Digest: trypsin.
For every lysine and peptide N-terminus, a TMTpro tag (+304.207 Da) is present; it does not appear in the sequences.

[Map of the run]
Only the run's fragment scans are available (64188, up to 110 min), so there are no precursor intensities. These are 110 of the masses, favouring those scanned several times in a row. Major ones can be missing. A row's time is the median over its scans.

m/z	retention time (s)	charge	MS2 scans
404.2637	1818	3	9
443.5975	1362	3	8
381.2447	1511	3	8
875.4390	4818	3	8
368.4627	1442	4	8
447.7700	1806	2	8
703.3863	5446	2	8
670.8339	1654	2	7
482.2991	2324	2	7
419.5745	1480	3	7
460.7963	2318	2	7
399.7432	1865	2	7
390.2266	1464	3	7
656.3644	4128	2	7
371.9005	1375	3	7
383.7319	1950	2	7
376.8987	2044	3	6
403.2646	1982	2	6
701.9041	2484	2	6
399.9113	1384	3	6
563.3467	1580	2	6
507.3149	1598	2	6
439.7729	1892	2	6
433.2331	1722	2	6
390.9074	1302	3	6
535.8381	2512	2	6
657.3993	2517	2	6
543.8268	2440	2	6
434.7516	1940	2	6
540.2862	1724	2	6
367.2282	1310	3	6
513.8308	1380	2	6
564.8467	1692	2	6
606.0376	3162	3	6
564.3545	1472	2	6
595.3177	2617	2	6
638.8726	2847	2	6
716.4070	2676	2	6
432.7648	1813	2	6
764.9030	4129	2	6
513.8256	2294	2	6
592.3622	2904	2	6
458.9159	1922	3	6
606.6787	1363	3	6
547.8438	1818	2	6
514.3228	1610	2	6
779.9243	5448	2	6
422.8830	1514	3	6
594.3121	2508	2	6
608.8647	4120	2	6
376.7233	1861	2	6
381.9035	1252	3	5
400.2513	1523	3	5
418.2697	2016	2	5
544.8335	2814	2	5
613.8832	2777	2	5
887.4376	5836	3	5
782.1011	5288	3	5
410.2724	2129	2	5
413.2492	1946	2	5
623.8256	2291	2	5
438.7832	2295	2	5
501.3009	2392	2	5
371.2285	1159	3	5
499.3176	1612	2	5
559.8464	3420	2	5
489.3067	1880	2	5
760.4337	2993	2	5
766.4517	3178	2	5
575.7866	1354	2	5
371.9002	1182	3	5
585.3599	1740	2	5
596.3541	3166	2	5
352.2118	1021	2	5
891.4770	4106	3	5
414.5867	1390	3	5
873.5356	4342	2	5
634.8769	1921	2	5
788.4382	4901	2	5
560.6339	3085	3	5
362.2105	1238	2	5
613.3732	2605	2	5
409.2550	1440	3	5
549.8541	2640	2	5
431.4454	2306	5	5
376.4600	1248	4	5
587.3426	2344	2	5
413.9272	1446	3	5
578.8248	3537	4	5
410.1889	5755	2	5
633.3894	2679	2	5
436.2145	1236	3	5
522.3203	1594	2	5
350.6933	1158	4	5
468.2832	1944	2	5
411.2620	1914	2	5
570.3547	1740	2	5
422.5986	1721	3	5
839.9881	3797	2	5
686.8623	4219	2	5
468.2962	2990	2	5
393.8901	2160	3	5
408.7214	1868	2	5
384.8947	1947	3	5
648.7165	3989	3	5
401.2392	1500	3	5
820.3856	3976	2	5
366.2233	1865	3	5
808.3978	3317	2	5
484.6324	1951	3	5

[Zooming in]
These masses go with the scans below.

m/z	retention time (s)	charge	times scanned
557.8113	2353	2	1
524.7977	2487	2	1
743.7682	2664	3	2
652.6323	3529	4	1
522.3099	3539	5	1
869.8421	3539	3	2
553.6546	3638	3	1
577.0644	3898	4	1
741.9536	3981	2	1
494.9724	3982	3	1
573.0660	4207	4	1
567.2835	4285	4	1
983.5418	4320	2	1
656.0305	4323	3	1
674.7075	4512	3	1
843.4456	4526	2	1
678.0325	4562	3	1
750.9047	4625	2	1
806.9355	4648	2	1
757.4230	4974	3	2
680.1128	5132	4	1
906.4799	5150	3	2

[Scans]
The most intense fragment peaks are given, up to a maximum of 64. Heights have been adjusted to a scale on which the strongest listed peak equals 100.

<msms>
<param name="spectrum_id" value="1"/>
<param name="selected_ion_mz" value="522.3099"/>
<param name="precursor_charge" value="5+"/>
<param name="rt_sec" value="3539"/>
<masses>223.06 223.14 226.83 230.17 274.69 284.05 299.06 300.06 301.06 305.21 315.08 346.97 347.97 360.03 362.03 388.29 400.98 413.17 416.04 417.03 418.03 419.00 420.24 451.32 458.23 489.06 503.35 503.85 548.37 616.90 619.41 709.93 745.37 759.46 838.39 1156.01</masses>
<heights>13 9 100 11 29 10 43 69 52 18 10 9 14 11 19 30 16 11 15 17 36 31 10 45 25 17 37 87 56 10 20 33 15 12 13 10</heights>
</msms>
What each peak is:
274.69 y2^2
305.21 whole tag
413.17 int(PEGE)
451.32 y1
503.35 b2
503.85 b4^2
548.37 y2
616.90 b6^2
619.41 y3
709.93 b8^2
759.46 b9^2
Proposed peptide: VVAKPEGEVEEAAAAPK, secure

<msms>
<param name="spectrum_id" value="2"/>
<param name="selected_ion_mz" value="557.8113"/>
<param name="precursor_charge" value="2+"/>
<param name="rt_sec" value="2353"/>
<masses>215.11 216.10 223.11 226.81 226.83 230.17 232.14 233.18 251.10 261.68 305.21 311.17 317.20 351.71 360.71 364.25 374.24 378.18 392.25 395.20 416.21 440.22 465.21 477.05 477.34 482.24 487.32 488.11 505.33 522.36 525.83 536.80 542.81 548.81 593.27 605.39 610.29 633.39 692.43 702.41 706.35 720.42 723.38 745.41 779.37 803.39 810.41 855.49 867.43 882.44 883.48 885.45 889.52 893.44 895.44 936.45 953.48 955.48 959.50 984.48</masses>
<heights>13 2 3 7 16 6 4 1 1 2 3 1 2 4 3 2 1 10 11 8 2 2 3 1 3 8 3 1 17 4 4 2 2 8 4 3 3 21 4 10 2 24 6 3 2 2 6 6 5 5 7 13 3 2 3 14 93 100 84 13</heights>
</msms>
What each peak is:
215.11 y2-NH3
232.14 y2
305.21 whole tag
364.25 a1
378.18 y3-NH3
392.25 b1
395.20 y3
465.21 y4-NH3
477.34 a2
482.24 y4
487.32 b2-H2O
505.33 b2
548.81 parent-H2O^2
593.27 y5-NH3
605.39 a3
610.29 y5
633.39 b3
692.43 a4
702.41 b4-H2O
706.35 y6-NH3
720.42 b4
723.38 y6
855.49 a5
883.48 b5
Proposed peptide: SLQSYGR, secure

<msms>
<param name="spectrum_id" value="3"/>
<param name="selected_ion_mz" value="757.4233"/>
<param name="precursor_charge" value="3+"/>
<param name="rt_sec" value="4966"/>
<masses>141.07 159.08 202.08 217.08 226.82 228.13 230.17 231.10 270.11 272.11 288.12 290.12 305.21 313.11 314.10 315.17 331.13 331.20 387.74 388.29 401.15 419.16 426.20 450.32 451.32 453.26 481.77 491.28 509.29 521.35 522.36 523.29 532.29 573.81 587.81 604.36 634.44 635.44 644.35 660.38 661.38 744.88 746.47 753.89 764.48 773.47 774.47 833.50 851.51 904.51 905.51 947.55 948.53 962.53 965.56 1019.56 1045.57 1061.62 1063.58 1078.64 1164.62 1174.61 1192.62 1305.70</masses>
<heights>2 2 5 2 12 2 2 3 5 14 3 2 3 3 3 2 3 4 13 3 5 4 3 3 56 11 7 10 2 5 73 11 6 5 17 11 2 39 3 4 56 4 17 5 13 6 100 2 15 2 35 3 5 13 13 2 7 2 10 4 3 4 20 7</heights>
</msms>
What each peak is:
141.07 int(GT-H2O)
159.08 int(GT)
202.08 int(NS)
217.08 int(SE)
228.13 int(LN)
231.10 int(TE)
270.11 int(GTE-H2O)
272.11 int(MGT-H2O)
288.12 int(GTE)
290.12 int(MGT)
305.21 whole tag
313.11 int(NSE-H2O)
315.17 int(LNS)
331.13 int(NSE)
419.16 int(MGTE)
451.32 y1
491.28 b2
522.36 y2
604.36 b3
635.44 y3
661.38 b4
746.47 y4-H2O
764.48 y4
774.47 b5
833.50 y5-H2O
851.51 y5
905.51 b6
947.55 y6-H2O
948.53 y6-NH3
962.53 b7
965.56 y6
1045.57 b8-H2O
1061.62 y7-NH3
1063.58 b8
1078.64 y7
1164.62 a9
1174.61 b9-H2O
1192.62 b9
1305.70 b10
Proposed peptide: GELGIMGTELNSELAK, secure

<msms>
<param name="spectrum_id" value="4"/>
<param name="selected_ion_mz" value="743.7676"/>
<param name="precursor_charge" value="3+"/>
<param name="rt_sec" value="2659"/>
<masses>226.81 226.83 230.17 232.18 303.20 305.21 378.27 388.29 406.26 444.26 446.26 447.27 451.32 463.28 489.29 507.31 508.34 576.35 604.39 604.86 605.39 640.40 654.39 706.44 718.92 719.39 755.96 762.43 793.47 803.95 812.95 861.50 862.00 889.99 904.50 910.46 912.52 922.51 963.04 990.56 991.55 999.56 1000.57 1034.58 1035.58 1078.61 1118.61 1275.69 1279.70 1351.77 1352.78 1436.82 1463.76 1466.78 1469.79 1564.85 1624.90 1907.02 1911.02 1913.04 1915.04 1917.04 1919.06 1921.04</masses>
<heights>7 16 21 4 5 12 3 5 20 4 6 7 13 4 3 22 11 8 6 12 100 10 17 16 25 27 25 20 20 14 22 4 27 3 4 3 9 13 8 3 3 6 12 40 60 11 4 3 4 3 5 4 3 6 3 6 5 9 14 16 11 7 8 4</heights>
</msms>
What each peak is:
303.20 y3^2
305.21 whole tag
378.27 a1
406.26 b1
451.32 y1
489.29 b2-H2O
507.31 b2
508.34 y2
576.35 b5^2
604.86 b6^2
605.39 y3
654.39 b7^2
706.44 y4
718.92 b8^2
719.39 b4
755.96 y9^2
762.43 b9^2
793.47 y5
803.95 b10-H2O^2
812.95 b10^2
862.00 y11^2
889.99 b12^2
904.50 y6-H2O
912.52 y12^2
922.51 y6
1078.61 y8
1436.82 b8
1624.90 b10
Proposed peptide: TTPDKGVESTPGK, secure

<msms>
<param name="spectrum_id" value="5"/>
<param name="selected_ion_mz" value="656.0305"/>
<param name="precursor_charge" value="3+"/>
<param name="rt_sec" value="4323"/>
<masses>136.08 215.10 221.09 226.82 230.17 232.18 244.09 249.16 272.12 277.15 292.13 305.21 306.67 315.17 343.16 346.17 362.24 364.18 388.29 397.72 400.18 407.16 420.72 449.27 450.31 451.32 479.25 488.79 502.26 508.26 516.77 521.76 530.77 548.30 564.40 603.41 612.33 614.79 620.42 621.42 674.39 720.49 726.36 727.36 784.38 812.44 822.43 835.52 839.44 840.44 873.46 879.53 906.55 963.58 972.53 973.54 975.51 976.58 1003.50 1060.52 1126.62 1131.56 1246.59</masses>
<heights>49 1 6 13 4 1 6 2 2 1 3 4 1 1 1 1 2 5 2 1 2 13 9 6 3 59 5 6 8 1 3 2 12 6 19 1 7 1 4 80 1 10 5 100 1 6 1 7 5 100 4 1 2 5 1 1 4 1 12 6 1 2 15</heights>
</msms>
What each peak is:
136.08 imm(Y)
215.10 int(DV)
221.09 int(YG)
244.09 int(GAD)
249.16 int(LY-CO)
272.12 int(DVG)
277.15 int(LY)
292.13 int(YGA)
305.21 whole tag
343.16 int(GADV)
362.24 b1
407.16 int(YGAD)
449.27 b2
451.32 y1
564.40 y2
603.41 y3-H2O
612.33 b3
621.42 y3
720.49 y4
727.36 b4
812.44 a5
822.43 b5-H2O
835.52 y5
840.44 b5
906.55 y6
963.58 y7
975.51 a6
1003.50 b6
1060.52 b7
1131.56 b8
1246.59 b9
Proposed peptide: GSYDLYGADVGLK, secure

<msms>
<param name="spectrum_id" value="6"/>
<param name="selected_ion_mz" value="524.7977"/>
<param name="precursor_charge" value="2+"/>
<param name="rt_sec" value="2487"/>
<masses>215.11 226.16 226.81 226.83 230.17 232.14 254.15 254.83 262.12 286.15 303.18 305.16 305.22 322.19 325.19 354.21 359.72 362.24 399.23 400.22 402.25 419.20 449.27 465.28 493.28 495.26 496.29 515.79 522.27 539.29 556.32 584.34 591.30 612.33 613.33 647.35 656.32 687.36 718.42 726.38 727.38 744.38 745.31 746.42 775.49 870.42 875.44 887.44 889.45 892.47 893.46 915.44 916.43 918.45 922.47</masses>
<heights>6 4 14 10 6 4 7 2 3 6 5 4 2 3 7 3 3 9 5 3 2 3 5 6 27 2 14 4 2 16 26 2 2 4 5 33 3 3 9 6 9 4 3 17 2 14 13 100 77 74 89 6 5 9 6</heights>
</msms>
What each peak is:
215.11 y2-NH3
232.14 y2
254.15 int(PGV)
286.15 y3-NH3
303.18 y3
305.22 whole tag
325.19 int(PGVA)
362.24 b1
402.25 y4
465.28 a2
493.28 b2
515.79 parent-H2O^2
539.29 y6-NH3
556.32 y6
647.35 b4
687.36 y7
718.42 a5
746.42 b5
Proposed peptide: GMPGVAGR, secure

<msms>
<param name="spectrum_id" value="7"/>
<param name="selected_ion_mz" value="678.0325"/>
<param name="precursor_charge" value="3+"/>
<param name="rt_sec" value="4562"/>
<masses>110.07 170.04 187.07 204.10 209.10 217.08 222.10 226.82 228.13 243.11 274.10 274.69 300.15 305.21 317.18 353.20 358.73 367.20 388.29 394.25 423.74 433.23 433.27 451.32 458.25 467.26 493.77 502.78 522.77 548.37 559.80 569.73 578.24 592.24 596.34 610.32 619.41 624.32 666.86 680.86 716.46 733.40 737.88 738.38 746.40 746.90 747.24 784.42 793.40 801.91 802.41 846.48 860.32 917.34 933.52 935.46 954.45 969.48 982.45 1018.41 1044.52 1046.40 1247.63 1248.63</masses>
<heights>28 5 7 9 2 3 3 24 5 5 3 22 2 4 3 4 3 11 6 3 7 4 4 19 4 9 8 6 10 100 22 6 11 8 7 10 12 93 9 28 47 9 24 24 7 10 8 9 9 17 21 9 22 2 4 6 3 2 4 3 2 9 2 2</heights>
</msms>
What each peak is:
110.07 imm(H)
187.07 y2-NH3
204.10 y2
228.13 int(IN)
243.11 int(NQ)
300.15 y3-NH3
305.21 whole tag
317.18 y3
367.20 b3^2
423.74 b4^2
433.27 b1
458.25 b5-H2O^2
467.26 b5^2
493.77 b6-H2O^2
502.78 b6^2
559.80 b7^2
596.34 b2
624.32 b8^2
680.86 b9^2
733.40 b3
737.88 b10^2
738.38 b10^2 M+1
793.40 b11-NH3^2
801.91 b11^2
802.41 b11^2 M+1
846.48 b4
933.52 b5
1247.63 b8
1248.63 b8 M+1
Proposed peptide: QYHLSANEINQIINA, secure

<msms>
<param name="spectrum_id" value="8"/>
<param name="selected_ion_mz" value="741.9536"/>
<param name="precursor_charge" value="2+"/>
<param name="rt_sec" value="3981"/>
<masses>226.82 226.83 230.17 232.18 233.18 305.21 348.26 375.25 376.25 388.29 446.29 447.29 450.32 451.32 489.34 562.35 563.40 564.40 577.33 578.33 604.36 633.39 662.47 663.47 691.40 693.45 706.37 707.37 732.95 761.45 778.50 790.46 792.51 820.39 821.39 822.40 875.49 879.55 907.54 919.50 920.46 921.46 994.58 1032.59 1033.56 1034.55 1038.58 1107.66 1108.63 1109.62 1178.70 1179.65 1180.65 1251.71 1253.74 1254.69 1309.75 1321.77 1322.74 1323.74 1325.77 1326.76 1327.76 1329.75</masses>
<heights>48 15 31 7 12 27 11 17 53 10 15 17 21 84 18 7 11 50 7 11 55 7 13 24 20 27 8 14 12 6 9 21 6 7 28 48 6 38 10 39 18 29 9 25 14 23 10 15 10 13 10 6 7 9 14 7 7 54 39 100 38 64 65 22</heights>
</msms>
What each peak is:
305.21 whole tag
348.26 a1
376.25 b1
451.32 y1
489.34 b2
564.40 y2
604.36 b3
691.40 b4
693.45 y3
732.95 parent-H2O^2
790.46 b5
792.51 y4
879.55 y5
919.50 b6
994.58 y6
1032.59 b7
1107.66 y7
Proposed peptide: ALDSVELK, probable
Apparently also in the isolation window: AAMEDVLK, 2+, precursor 742.94. Ions: b2 447.29, b3 578.33, y3 663.47, b4 707.37, y4 778.50, b5 822.40, y5 907.54, b6 921.46, b7 1034.55, y6 1038.58, y7 1109.62

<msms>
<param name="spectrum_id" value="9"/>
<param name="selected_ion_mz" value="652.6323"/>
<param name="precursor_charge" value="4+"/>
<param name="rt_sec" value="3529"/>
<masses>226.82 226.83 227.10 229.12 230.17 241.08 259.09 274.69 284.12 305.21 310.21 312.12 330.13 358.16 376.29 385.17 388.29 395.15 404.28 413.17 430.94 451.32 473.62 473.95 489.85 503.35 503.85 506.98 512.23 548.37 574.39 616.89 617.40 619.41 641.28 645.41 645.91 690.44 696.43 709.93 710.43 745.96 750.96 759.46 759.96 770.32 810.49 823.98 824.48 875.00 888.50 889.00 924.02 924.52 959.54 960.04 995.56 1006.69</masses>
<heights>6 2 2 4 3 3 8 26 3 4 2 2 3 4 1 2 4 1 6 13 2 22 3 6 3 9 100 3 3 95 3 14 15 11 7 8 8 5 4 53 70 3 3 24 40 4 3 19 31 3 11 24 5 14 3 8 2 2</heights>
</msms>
Same neutral mass as scan 1, in a different charge state and at about the same time. Recurring here: that scan's b4^2, b6^2, b8^2, b9^2, y1, y2, y2^2 and y3.
What each peak is:
227.10 int(PE)
229.12 int(EV)
241.08 int(EE-H2O)
259.09 int(EE)
274.69 y2^2
284.12 int(PEG)
305.21 whole tag
310.21 y3^2
312.12 int(EEA-H2O)
330.13 int(EEA)
358.16 int(EVE)
376.29 a1
404.28 b1
413.17 int(PEGE)
451.32 y1
503.35 b2
503.85 b4^2
512.23 int(PEGEV)
548.37 y2
574.39 b3
616.89 b6^2
617.40 b6^2 M+1
619.41 y3
641.28 int(PEGEVE)
645.41 b7^2
645.91 b7^2 M+1
690.44 y4
709.93 b8^2
710.43 b8^2 M+1
759.46 b9^2
759.96 b9^2 M+1
823.98 b10^2
824.48 b10^2 M+1
888.50 b11^2
924.02 b12^2
959.54 b13^2
1006.69 b4
Proposed peptide: VVAKPEGEVEEAAAAPK, secure

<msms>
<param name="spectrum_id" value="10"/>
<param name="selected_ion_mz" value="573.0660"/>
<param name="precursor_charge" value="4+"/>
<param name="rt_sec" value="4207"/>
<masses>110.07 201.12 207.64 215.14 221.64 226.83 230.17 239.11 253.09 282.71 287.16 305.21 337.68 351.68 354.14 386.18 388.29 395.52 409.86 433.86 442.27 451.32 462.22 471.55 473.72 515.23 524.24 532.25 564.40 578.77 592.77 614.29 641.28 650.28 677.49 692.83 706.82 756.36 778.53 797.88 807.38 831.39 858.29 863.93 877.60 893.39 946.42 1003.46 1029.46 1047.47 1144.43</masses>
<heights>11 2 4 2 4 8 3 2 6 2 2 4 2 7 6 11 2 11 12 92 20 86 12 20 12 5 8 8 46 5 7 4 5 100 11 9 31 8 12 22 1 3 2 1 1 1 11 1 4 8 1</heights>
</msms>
What each peak is:
110.07 imm(H)
201.12 int(VT)
215.14 int(TL)
221.64 b1^2
239.11 int(TH)
253.09 int(HD)
282.71 y2^2
287.16 b2^2
305.21 whole tag
351.68 b3^2
354.14 int(DTH)
395.52 b7^3
433.86 b8^3
442.27 b1
451.32 y1
471.55 b9^3
473.72 b5^2
515.23 b6-H2O^2
524.24 b6^2
564.40 y2
592.77 b7^2
641.28 b8-H2O^2
650.28 b8^2
677.49 y3
706.82 b9^2
756.36 b10^2
778.53 y4
797.88 b11-H2O^2
831.39 b4
877.60 y5
946.42 b5
1029.46 b6-H2O
1047.47 b6
Proposed peptide: HMEEDTHDLVTLIK, secure

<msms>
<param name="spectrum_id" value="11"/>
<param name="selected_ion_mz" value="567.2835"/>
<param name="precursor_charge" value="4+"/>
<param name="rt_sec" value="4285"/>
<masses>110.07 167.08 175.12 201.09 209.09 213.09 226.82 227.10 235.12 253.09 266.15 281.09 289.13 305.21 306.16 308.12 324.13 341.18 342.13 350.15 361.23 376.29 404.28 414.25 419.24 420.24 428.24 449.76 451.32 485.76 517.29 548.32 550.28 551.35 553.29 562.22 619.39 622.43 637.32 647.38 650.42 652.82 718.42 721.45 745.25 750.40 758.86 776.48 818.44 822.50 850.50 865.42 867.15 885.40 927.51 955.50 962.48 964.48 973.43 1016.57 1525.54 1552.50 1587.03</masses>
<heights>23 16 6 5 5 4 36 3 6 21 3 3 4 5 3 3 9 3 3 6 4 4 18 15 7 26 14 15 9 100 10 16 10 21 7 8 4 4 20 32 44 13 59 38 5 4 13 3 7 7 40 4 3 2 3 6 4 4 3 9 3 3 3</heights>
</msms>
What each peak is:
110.07 imm(H)
175.12 y1
289.13 y2-NH3
305.21 whole tag
306.16 y2
350.15 int(PHD)
419.24 y3
420.24 b1
517.29 b2
550.28 y4
562.22 int(PHDPD)
637.32 y5
652.82 b9^2
750.40 y6
758.86 b11^2
818.44 b5
865.42 y7
927.51 a6
955.50 b6
962.48 y8
Proposed peptide: DPLGMHPHDPDISMLMR, secure

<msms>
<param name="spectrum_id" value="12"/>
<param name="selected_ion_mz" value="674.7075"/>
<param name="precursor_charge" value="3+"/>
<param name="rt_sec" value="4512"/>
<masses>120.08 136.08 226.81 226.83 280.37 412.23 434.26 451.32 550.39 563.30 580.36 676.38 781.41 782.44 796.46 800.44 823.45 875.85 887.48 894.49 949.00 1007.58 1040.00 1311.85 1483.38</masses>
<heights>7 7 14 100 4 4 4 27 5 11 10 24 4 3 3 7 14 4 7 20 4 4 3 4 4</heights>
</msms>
What each peak is:
120.08 imm(F)
136.08 imm(Y)
434.26 b1
451.32 y1
563.30 b2
580.36 y2
676.38 b3
782.44 y4-H2O
800.44 y4
823.45 b4
887.48 y5
894.49 b5
1007.58 b6
Proposed peptide: EEIFALQSGYEK, secure

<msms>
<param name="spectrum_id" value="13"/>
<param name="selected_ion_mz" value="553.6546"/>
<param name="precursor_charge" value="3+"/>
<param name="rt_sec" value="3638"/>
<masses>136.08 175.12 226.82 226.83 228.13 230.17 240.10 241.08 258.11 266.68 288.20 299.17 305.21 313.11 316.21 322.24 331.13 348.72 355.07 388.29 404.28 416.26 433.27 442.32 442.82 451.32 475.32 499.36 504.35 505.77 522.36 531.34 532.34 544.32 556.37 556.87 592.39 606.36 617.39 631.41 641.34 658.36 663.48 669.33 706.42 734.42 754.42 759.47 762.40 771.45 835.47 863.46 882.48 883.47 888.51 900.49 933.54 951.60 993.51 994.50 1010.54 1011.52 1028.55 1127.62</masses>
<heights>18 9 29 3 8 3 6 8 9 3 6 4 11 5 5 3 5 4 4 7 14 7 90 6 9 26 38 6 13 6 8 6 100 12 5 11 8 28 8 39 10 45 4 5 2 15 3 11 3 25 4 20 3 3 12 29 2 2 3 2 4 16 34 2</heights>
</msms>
What each peak is:
175.12 y1
228.13 int(VQ)
240.10 int(QE-H2O)
258.11 int(QE)
288.20 y2
305.21 whole tag
416.26 y3
433.27 b1
504.35 a2
505.77 y8-H2O^2
532.34 b2
544.32 y4
631.41 b3
641.34 y5-NH3
658.36 y5
754.42 y6-NH3
759.47 b4
771.45 y6
882.48 y7-H2O
883.47 y7-NH3
888.51 b5
900.49 y7
1010.54 y8-H2O
1011.52 y8-NH3
1028.55 y8
1127.62 y9
Proposed peptide: QVVQELNQQIR, secure

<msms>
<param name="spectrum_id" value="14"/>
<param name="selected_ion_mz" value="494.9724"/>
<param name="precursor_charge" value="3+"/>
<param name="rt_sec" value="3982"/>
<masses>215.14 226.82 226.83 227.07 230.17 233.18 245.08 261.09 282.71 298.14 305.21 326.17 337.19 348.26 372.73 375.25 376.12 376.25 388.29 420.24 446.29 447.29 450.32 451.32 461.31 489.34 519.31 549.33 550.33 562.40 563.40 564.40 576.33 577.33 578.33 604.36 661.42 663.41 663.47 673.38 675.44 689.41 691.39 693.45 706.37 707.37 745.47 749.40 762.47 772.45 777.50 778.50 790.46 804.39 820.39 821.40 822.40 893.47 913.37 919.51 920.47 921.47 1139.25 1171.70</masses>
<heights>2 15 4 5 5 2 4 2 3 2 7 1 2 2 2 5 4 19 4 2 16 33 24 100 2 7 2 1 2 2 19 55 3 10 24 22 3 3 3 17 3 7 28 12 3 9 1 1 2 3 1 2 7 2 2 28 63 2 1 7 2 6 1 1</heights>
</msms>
The same neutral mass as scan 8, at another charge and at about the same time. Recurring here: scan 8's b2, b3, b4, b5, b6, y1, y2 and y3.
What each peak is:
282.71 y2^2
305.21 whole tag
348.26 a1
376.25 b1
451.32 y1
489.34 b2
564.40 y2
604.36 b3
673.38 b4-H2O
675.44 y3-H2O
691.39 b4
693.45 y3
762.47 a5
772.45 b5-H2O
790.46 b5
919.51 b6
Proposed peptide: ALDSVELK, probable

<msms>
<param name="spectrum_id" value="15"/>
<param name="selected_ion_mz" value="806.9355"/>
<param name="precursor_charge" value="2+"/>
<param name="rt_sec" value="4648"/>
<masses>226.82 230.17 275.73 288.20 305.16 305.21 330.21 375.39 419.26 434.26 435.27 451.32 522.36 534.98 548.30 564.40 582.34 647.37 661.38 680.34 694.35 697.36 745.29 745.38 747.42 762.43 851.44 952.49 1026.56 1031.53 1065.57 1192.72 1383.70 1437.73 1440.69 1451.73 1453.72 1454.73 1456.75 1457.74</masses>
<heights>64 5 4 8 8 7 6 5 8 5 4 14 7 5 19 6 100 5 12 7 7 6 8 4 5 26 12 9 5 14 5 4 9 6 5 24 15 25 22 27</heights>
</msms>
What each peak is:
305.16 y2-NH3
305.21 whole tag
419.26 b1
435.27 y3
548.30 b2
582.34 y4
661.38 b3
680.34 y5-NH3
697.36 y5
762.43 b4
851.44 y7
952.49 y8
1031.53 b7
1065.57 y9
Proposed peptide: NEITPGN(+0.98)FIFR, secure

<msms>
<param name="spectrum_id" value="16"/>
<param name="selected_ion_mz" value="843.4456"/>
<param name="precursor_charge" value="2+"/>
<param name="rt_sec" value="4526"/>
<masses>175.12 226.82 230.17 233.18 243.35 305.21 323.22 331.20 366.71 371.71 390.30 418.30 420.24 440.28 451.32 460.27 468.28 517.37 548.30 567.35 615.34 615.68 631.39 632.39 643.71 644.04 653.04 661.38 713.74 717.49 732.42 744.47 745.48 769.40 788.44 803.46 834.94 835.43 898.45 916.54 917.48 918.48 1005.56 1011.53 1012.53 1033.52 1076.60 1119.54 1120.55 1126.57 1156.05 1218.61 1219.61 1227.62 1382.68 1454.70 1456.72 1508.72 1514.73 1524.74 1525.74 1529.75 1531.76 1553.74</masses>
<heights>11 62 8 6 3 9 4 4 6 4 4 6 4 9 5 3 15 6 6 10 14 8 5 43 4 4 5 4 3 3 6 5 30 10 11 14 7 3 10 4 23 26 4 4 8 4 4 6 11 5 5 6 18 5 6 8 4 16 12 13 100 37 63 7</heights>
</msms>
What each peak is:
175.12 y1
305.21 whole tag
440.28 a1
460.27 y3
468.28 b1
567.35 b2
769.40 b4
788.44 y6
898.45 b5
917.48 y7
918.48 y7 M+1
1011.53 b6
1119.54 y9
1218.61 y10
Proposed peptide: YVSDELNTWVR, secure

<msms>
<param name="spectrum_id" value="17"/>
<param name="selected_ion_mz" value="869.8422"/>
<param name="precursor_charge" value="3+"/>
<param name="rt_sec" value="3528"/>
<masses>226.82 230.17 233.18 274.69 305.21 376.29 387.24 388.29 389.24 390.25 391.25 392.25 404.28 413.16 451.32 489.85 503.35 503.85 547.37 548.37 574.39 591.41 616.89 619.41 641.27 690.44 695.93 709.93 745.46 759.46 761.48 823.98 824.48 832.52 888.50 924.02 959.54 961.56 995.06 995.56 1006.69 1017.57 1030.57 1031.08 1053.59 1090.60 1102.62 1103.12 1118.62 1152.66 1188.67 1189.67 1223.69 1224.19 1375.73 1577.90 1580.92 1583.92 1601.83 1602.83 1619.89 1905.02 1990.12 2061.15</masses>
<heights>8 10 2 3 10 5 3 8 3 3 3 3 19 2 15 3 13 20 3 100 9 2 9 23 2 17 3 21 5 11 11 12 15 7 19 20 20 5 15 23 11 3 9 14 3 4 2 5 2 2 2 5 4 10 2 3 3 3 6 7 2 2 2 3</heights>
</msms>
The same neutral mass as scan 9, in a different charge state and at about the same time. Shared peaks include that scan's b11^2, b12^2, b13^2, y1, y2, y2^2, y3 and y4.
What each peak is:
274.69 y2^2
305.21 whole tag
376.29 a1
404.28 b1
413.16 int(PEGE)
451.32 y1
503.35 b2
503.85 b4^2
548.37 y2
574.39 b3
616.89 b6^2
619.41 y3
641.27 int(PEGEVE)
690.44 y4
709.93 b8^2
759.46 b9^2
761.48 y5
823.98 b10^2
824.48 b10^2 M+1
832.52 y6
888.50 b11^2
924.02 b12^2
959.54 b13^2
961.56 y7
995.06 b14^2
995.56 b14^2 M+1
1006.69 b4
1017.57 y14^2
1030.57 b15^2
1031.08 b15^2 M+1
1090.60 y8
1102.62 y16^2
1103.12 y16^2 M+1
1189.67 y9
1375.73 y11
1601.83 y13
1602.83 y13 M+1
Proposed peptide: VVAKPEGEVEEAAAAPK, secure

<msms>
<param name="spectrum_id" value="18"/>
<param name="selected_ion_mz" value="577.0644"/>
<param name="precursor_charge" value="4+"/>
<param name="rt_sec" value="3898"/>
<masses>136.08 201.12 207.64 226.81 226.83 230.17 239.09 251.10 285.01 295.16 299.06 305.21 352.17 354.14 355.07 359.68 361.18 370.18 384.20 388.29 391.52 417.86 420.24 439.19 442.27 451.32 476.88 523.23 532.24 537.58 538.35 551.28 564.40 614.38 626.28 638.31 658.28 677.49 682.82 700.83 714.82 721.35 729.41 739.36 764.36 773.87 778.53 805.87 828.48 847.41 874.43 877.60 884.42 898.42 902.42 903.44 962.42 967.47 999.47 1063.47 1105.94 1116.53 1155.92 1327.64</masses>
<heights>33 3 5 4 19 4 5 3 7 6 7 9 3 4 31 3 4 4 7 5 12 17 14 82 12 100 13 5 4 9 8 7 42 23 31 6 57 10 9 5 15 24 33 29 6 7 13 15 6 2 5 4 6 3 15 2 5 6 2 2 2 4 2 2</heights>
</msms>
Compared with scan 10, this peptide measures about 15.99 Da heavier. Shared peaks include that scan's b1, y1, y2, y3, y4 and y5. Shifted by that mass, divided by the ion's charge: scan 10's b2^2 to 295.16, b3^2 to 359.68, b5 to 962.42, b6 to 1063.47, b6^2 to 532.24.
What each peak is:
201.12 int(VT)
295.16 b2^2
305.21 whole tag
354.14 int(DTH)
359.68 b3^2
439.19 b8^3
442.27 b1
451.32 y1
476.88 b9^3
523.23 b6-H2O^2
532.24 b6^2
564.40 y2
658.28 b8^2
677.49 y3
714.82 b9^2
764.36 b10^2
778.53 y4
805.87 b11-H2O^2
877.60 y5
898.42 b5-CH4SO
962.42 b5
999.47 b6-CH4SO
1063.47 b6
Proposed peptide: HM(+15.99)EEDTHDLVTLIK, secure

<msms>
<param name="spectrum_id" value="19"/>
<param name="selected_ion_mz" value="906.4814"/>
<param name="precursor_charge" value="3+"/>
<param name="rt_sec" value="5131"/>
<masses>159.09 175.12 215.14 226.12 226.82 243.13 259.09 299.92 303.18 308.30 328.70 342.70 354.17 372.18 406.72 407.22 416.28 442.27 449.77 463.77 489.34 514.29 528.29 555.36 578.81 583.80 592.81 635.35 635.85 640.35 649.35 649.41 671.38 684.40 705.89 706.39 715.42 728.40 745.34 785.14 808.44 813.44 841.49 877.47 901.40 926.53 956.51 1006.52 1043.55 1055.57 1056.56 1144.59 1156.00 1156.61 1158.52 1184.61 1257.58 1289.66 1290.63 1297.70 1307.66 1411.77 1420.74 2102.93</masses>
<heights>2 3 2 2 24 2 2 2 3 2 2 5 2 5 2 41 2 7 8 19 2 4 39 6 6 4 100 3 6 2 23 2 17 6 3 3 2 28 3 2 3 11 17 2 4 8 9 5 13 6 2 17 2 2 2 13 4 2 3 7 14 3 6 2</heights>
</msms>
What each peak is:
175.12 y1
215.14 int(LE-CO)
226.12 int(GPA)
243.13 int(LE)
259.09 int(EE)
303.18 y2
342.70 b3^2
354.17 int(LEE-H2O)
372.18 int(LEE)
407.22 b4^2
442.27 b1
463.77 b5^2
528.29 b6^2
555.36 b2
583.80 b7-H2O^2
592.81 b7^2
640.35 b8-H2O^2
649.35 b8^2
671.38 y6
684.40 b3
705.89 b9^2
706.39 b9^2 M+1
728.40 y7
813.44 b4
841.49 y8
926.53 b5
956.51 y9
1043.55 y10
1055.57 b6
1144.59 y11
1156.61 a7
1184.61 b7
1289.66 y12-H2O
1290.63 y12-NH3
1297.70 b8
1307.66 y12
1420.74 y13
Proposed peptide: HLEEIEEILYTSDLGPATVQR, secure

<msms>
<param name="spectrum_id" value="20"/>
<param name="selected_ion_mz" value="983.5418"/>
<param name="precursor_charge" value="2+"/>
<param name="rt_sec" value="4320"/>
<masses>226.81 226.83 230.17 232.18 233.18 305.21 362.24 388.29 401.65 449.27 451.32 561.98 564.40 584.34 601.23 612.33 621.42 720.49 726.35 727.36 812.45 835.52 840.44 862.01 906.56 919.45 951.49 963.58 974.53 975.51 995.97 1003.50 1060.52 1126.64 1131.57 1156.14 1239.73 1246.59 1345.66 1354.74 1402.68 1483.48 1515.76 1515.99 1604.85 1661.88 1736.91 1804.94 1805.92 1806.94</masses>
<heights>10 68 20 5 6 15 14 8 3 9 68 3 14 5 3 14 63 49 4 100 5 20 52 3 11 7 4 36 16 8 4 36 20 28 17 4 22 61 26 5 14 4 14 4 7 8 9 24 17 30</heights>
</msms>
Same neutral mass as scan 5, in a different charge state and at about the same time. Shared peaks include scan 5's b9, y1, y2, y3, y4, y5, y6 and y7.
What each peak is:
305.21 whole tag
362.24 b1
449.27 b2
451.32 y1
564.40 y2
584.34 a3
612.33 b3
621.42 y3
720.49 y4
727.36 b4
812.45 a5
835.52 y5
840.44 b5
906.56 y6
963.58 y7
974.53 parent-H2O^2
975.51 a6
1003.50 b6
1060.52 b7
1126.64 y8
1131.57 b8
1239.73 y9
1246.59 b9
1345.66 b10
1354.74 y10
1402.68 b11
1515.76 b12
1604.85 y12
Proposed peptide: GSYDLYGADVGLK, secure

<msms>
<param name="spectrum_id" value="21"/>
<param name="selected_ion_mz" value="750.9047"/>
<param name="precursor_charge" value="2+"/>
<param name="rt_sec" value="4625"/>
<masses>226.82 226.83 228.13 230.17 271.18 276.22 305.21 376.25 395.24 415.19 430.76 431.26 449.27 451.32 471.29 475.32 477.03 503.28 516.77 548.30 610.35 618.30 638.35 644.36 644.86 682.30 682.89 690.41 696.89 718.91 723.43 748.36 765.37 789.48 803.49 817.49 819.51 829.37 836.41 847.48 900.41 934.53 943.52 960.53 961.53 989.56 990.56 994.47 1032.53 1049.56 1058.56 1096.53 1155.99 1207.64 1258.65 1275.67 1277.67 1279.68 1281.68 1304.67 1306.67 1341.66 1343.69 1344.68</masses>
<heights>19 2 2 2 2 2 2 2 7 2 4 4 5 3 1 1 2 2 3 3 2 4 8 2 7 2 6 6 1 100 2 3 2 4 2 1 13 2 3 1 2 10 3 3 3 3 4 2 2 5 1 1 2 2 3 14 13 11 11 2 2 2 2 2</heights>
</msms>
What each peak is:
271.18 y2-NH3
305.21 whole tag
471.29 y4-NH3
503.28 b2-CH4SO
516.77 y9-NH3^2
618.30 b3-CH4SO
682.30 b3
718.91 parent-CH4SO^2
765.37 b4-CH4SO
819.51 y7
829.37 b4
836.41 b5-CH4SO
900.41 b5
934.53 y8
1032.53 y9-NH3
1049.56 y9
1096.53 b7-H2O
Proposed peptide: M(+15.99)DDFALTVLR, probable

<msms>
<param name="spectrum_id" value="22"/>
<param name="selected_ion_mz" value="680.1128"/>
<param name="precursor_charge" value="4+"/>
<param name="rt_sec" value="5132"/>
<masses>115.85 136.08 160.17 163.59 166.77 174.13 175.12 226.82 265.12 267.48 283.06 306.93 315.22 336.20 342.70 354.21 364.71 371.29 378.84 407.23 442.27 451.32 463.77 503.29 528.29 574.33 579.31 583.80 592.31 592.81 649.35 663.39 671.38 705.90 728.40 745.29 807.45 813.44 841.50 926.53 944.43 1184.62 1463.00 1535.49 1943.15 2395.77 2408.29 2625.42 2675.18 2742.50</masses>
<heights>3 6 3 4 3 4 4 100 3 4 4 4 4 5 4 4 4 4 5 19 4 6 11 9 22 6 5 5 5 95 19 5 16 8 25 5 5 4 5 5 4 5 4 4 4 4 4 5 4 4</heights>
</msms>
The same neutral mass as scan 19, in a different charge state and at about the same time. Shared peaks include scan 19's b7, b7^2, b8^2, b9^2, y1, y6, y7 and y8.
What each peak is:
136.08 imm(Y)
175.12 y1
265.12 int(YT)
336.20 y6^2
342.70 b3^2
364.71 y7^2
407.23 b4^2
442.27 b1
463.77 b5^2
503.29 y4
528.29 b6^2
574.33 y5
583.80 b7-H2O^2
592.81 b7^2
649.35 b8^2
671.38 y6
705.90 b9^2
728.40 y7
813.44 b4
841.50 y8
926.53 b5
1184.62 b7
Proposed peptide: HLEEIEEILYTSDLGPATVQR, secure

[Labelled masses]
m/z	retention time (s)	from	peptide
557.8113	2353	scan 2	SLQSYGR
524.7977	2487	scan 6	GMPGVAGR
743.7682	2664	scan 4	TTPDKGVESTPGK
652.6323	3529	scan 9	VVAKPEGEVEEAAAAPK
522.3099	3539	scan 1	VVAKPEGEVEEAAAAPK
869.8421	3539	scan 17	VVAKPEGEVEEAAAAPK
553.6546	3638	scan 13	QVVQELNQQIR
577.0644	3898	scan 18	HM(+15.99)EEDTHDLVTLIK
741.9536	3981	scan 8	ALDSVELK
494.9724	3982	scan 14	ALDSVELK
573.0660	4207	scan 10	HMEEDTHDLVTLIK
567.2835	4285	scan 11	DPLGMHPHDPDISMLMR
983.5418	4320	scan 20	GSYDLYGADVGLK
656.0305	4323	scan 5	GSYDLYGADVGLK
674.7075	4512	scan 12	EEIFALQSGYEK
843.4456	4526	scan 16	YVSDELNTWVR
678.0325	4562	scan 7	QYHLSANEINQIINA
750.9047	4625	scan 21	M(+15.99)DDFALTVLR
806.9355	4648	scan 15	NEITPGN(+0.98)FIFR
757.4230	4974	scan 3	GELGIMGTELNSELAK
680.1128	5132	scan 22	HLEEIEEILYTSDLGPATVQR
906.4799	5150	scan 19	HLEEIEEILYTSDLGPATVQR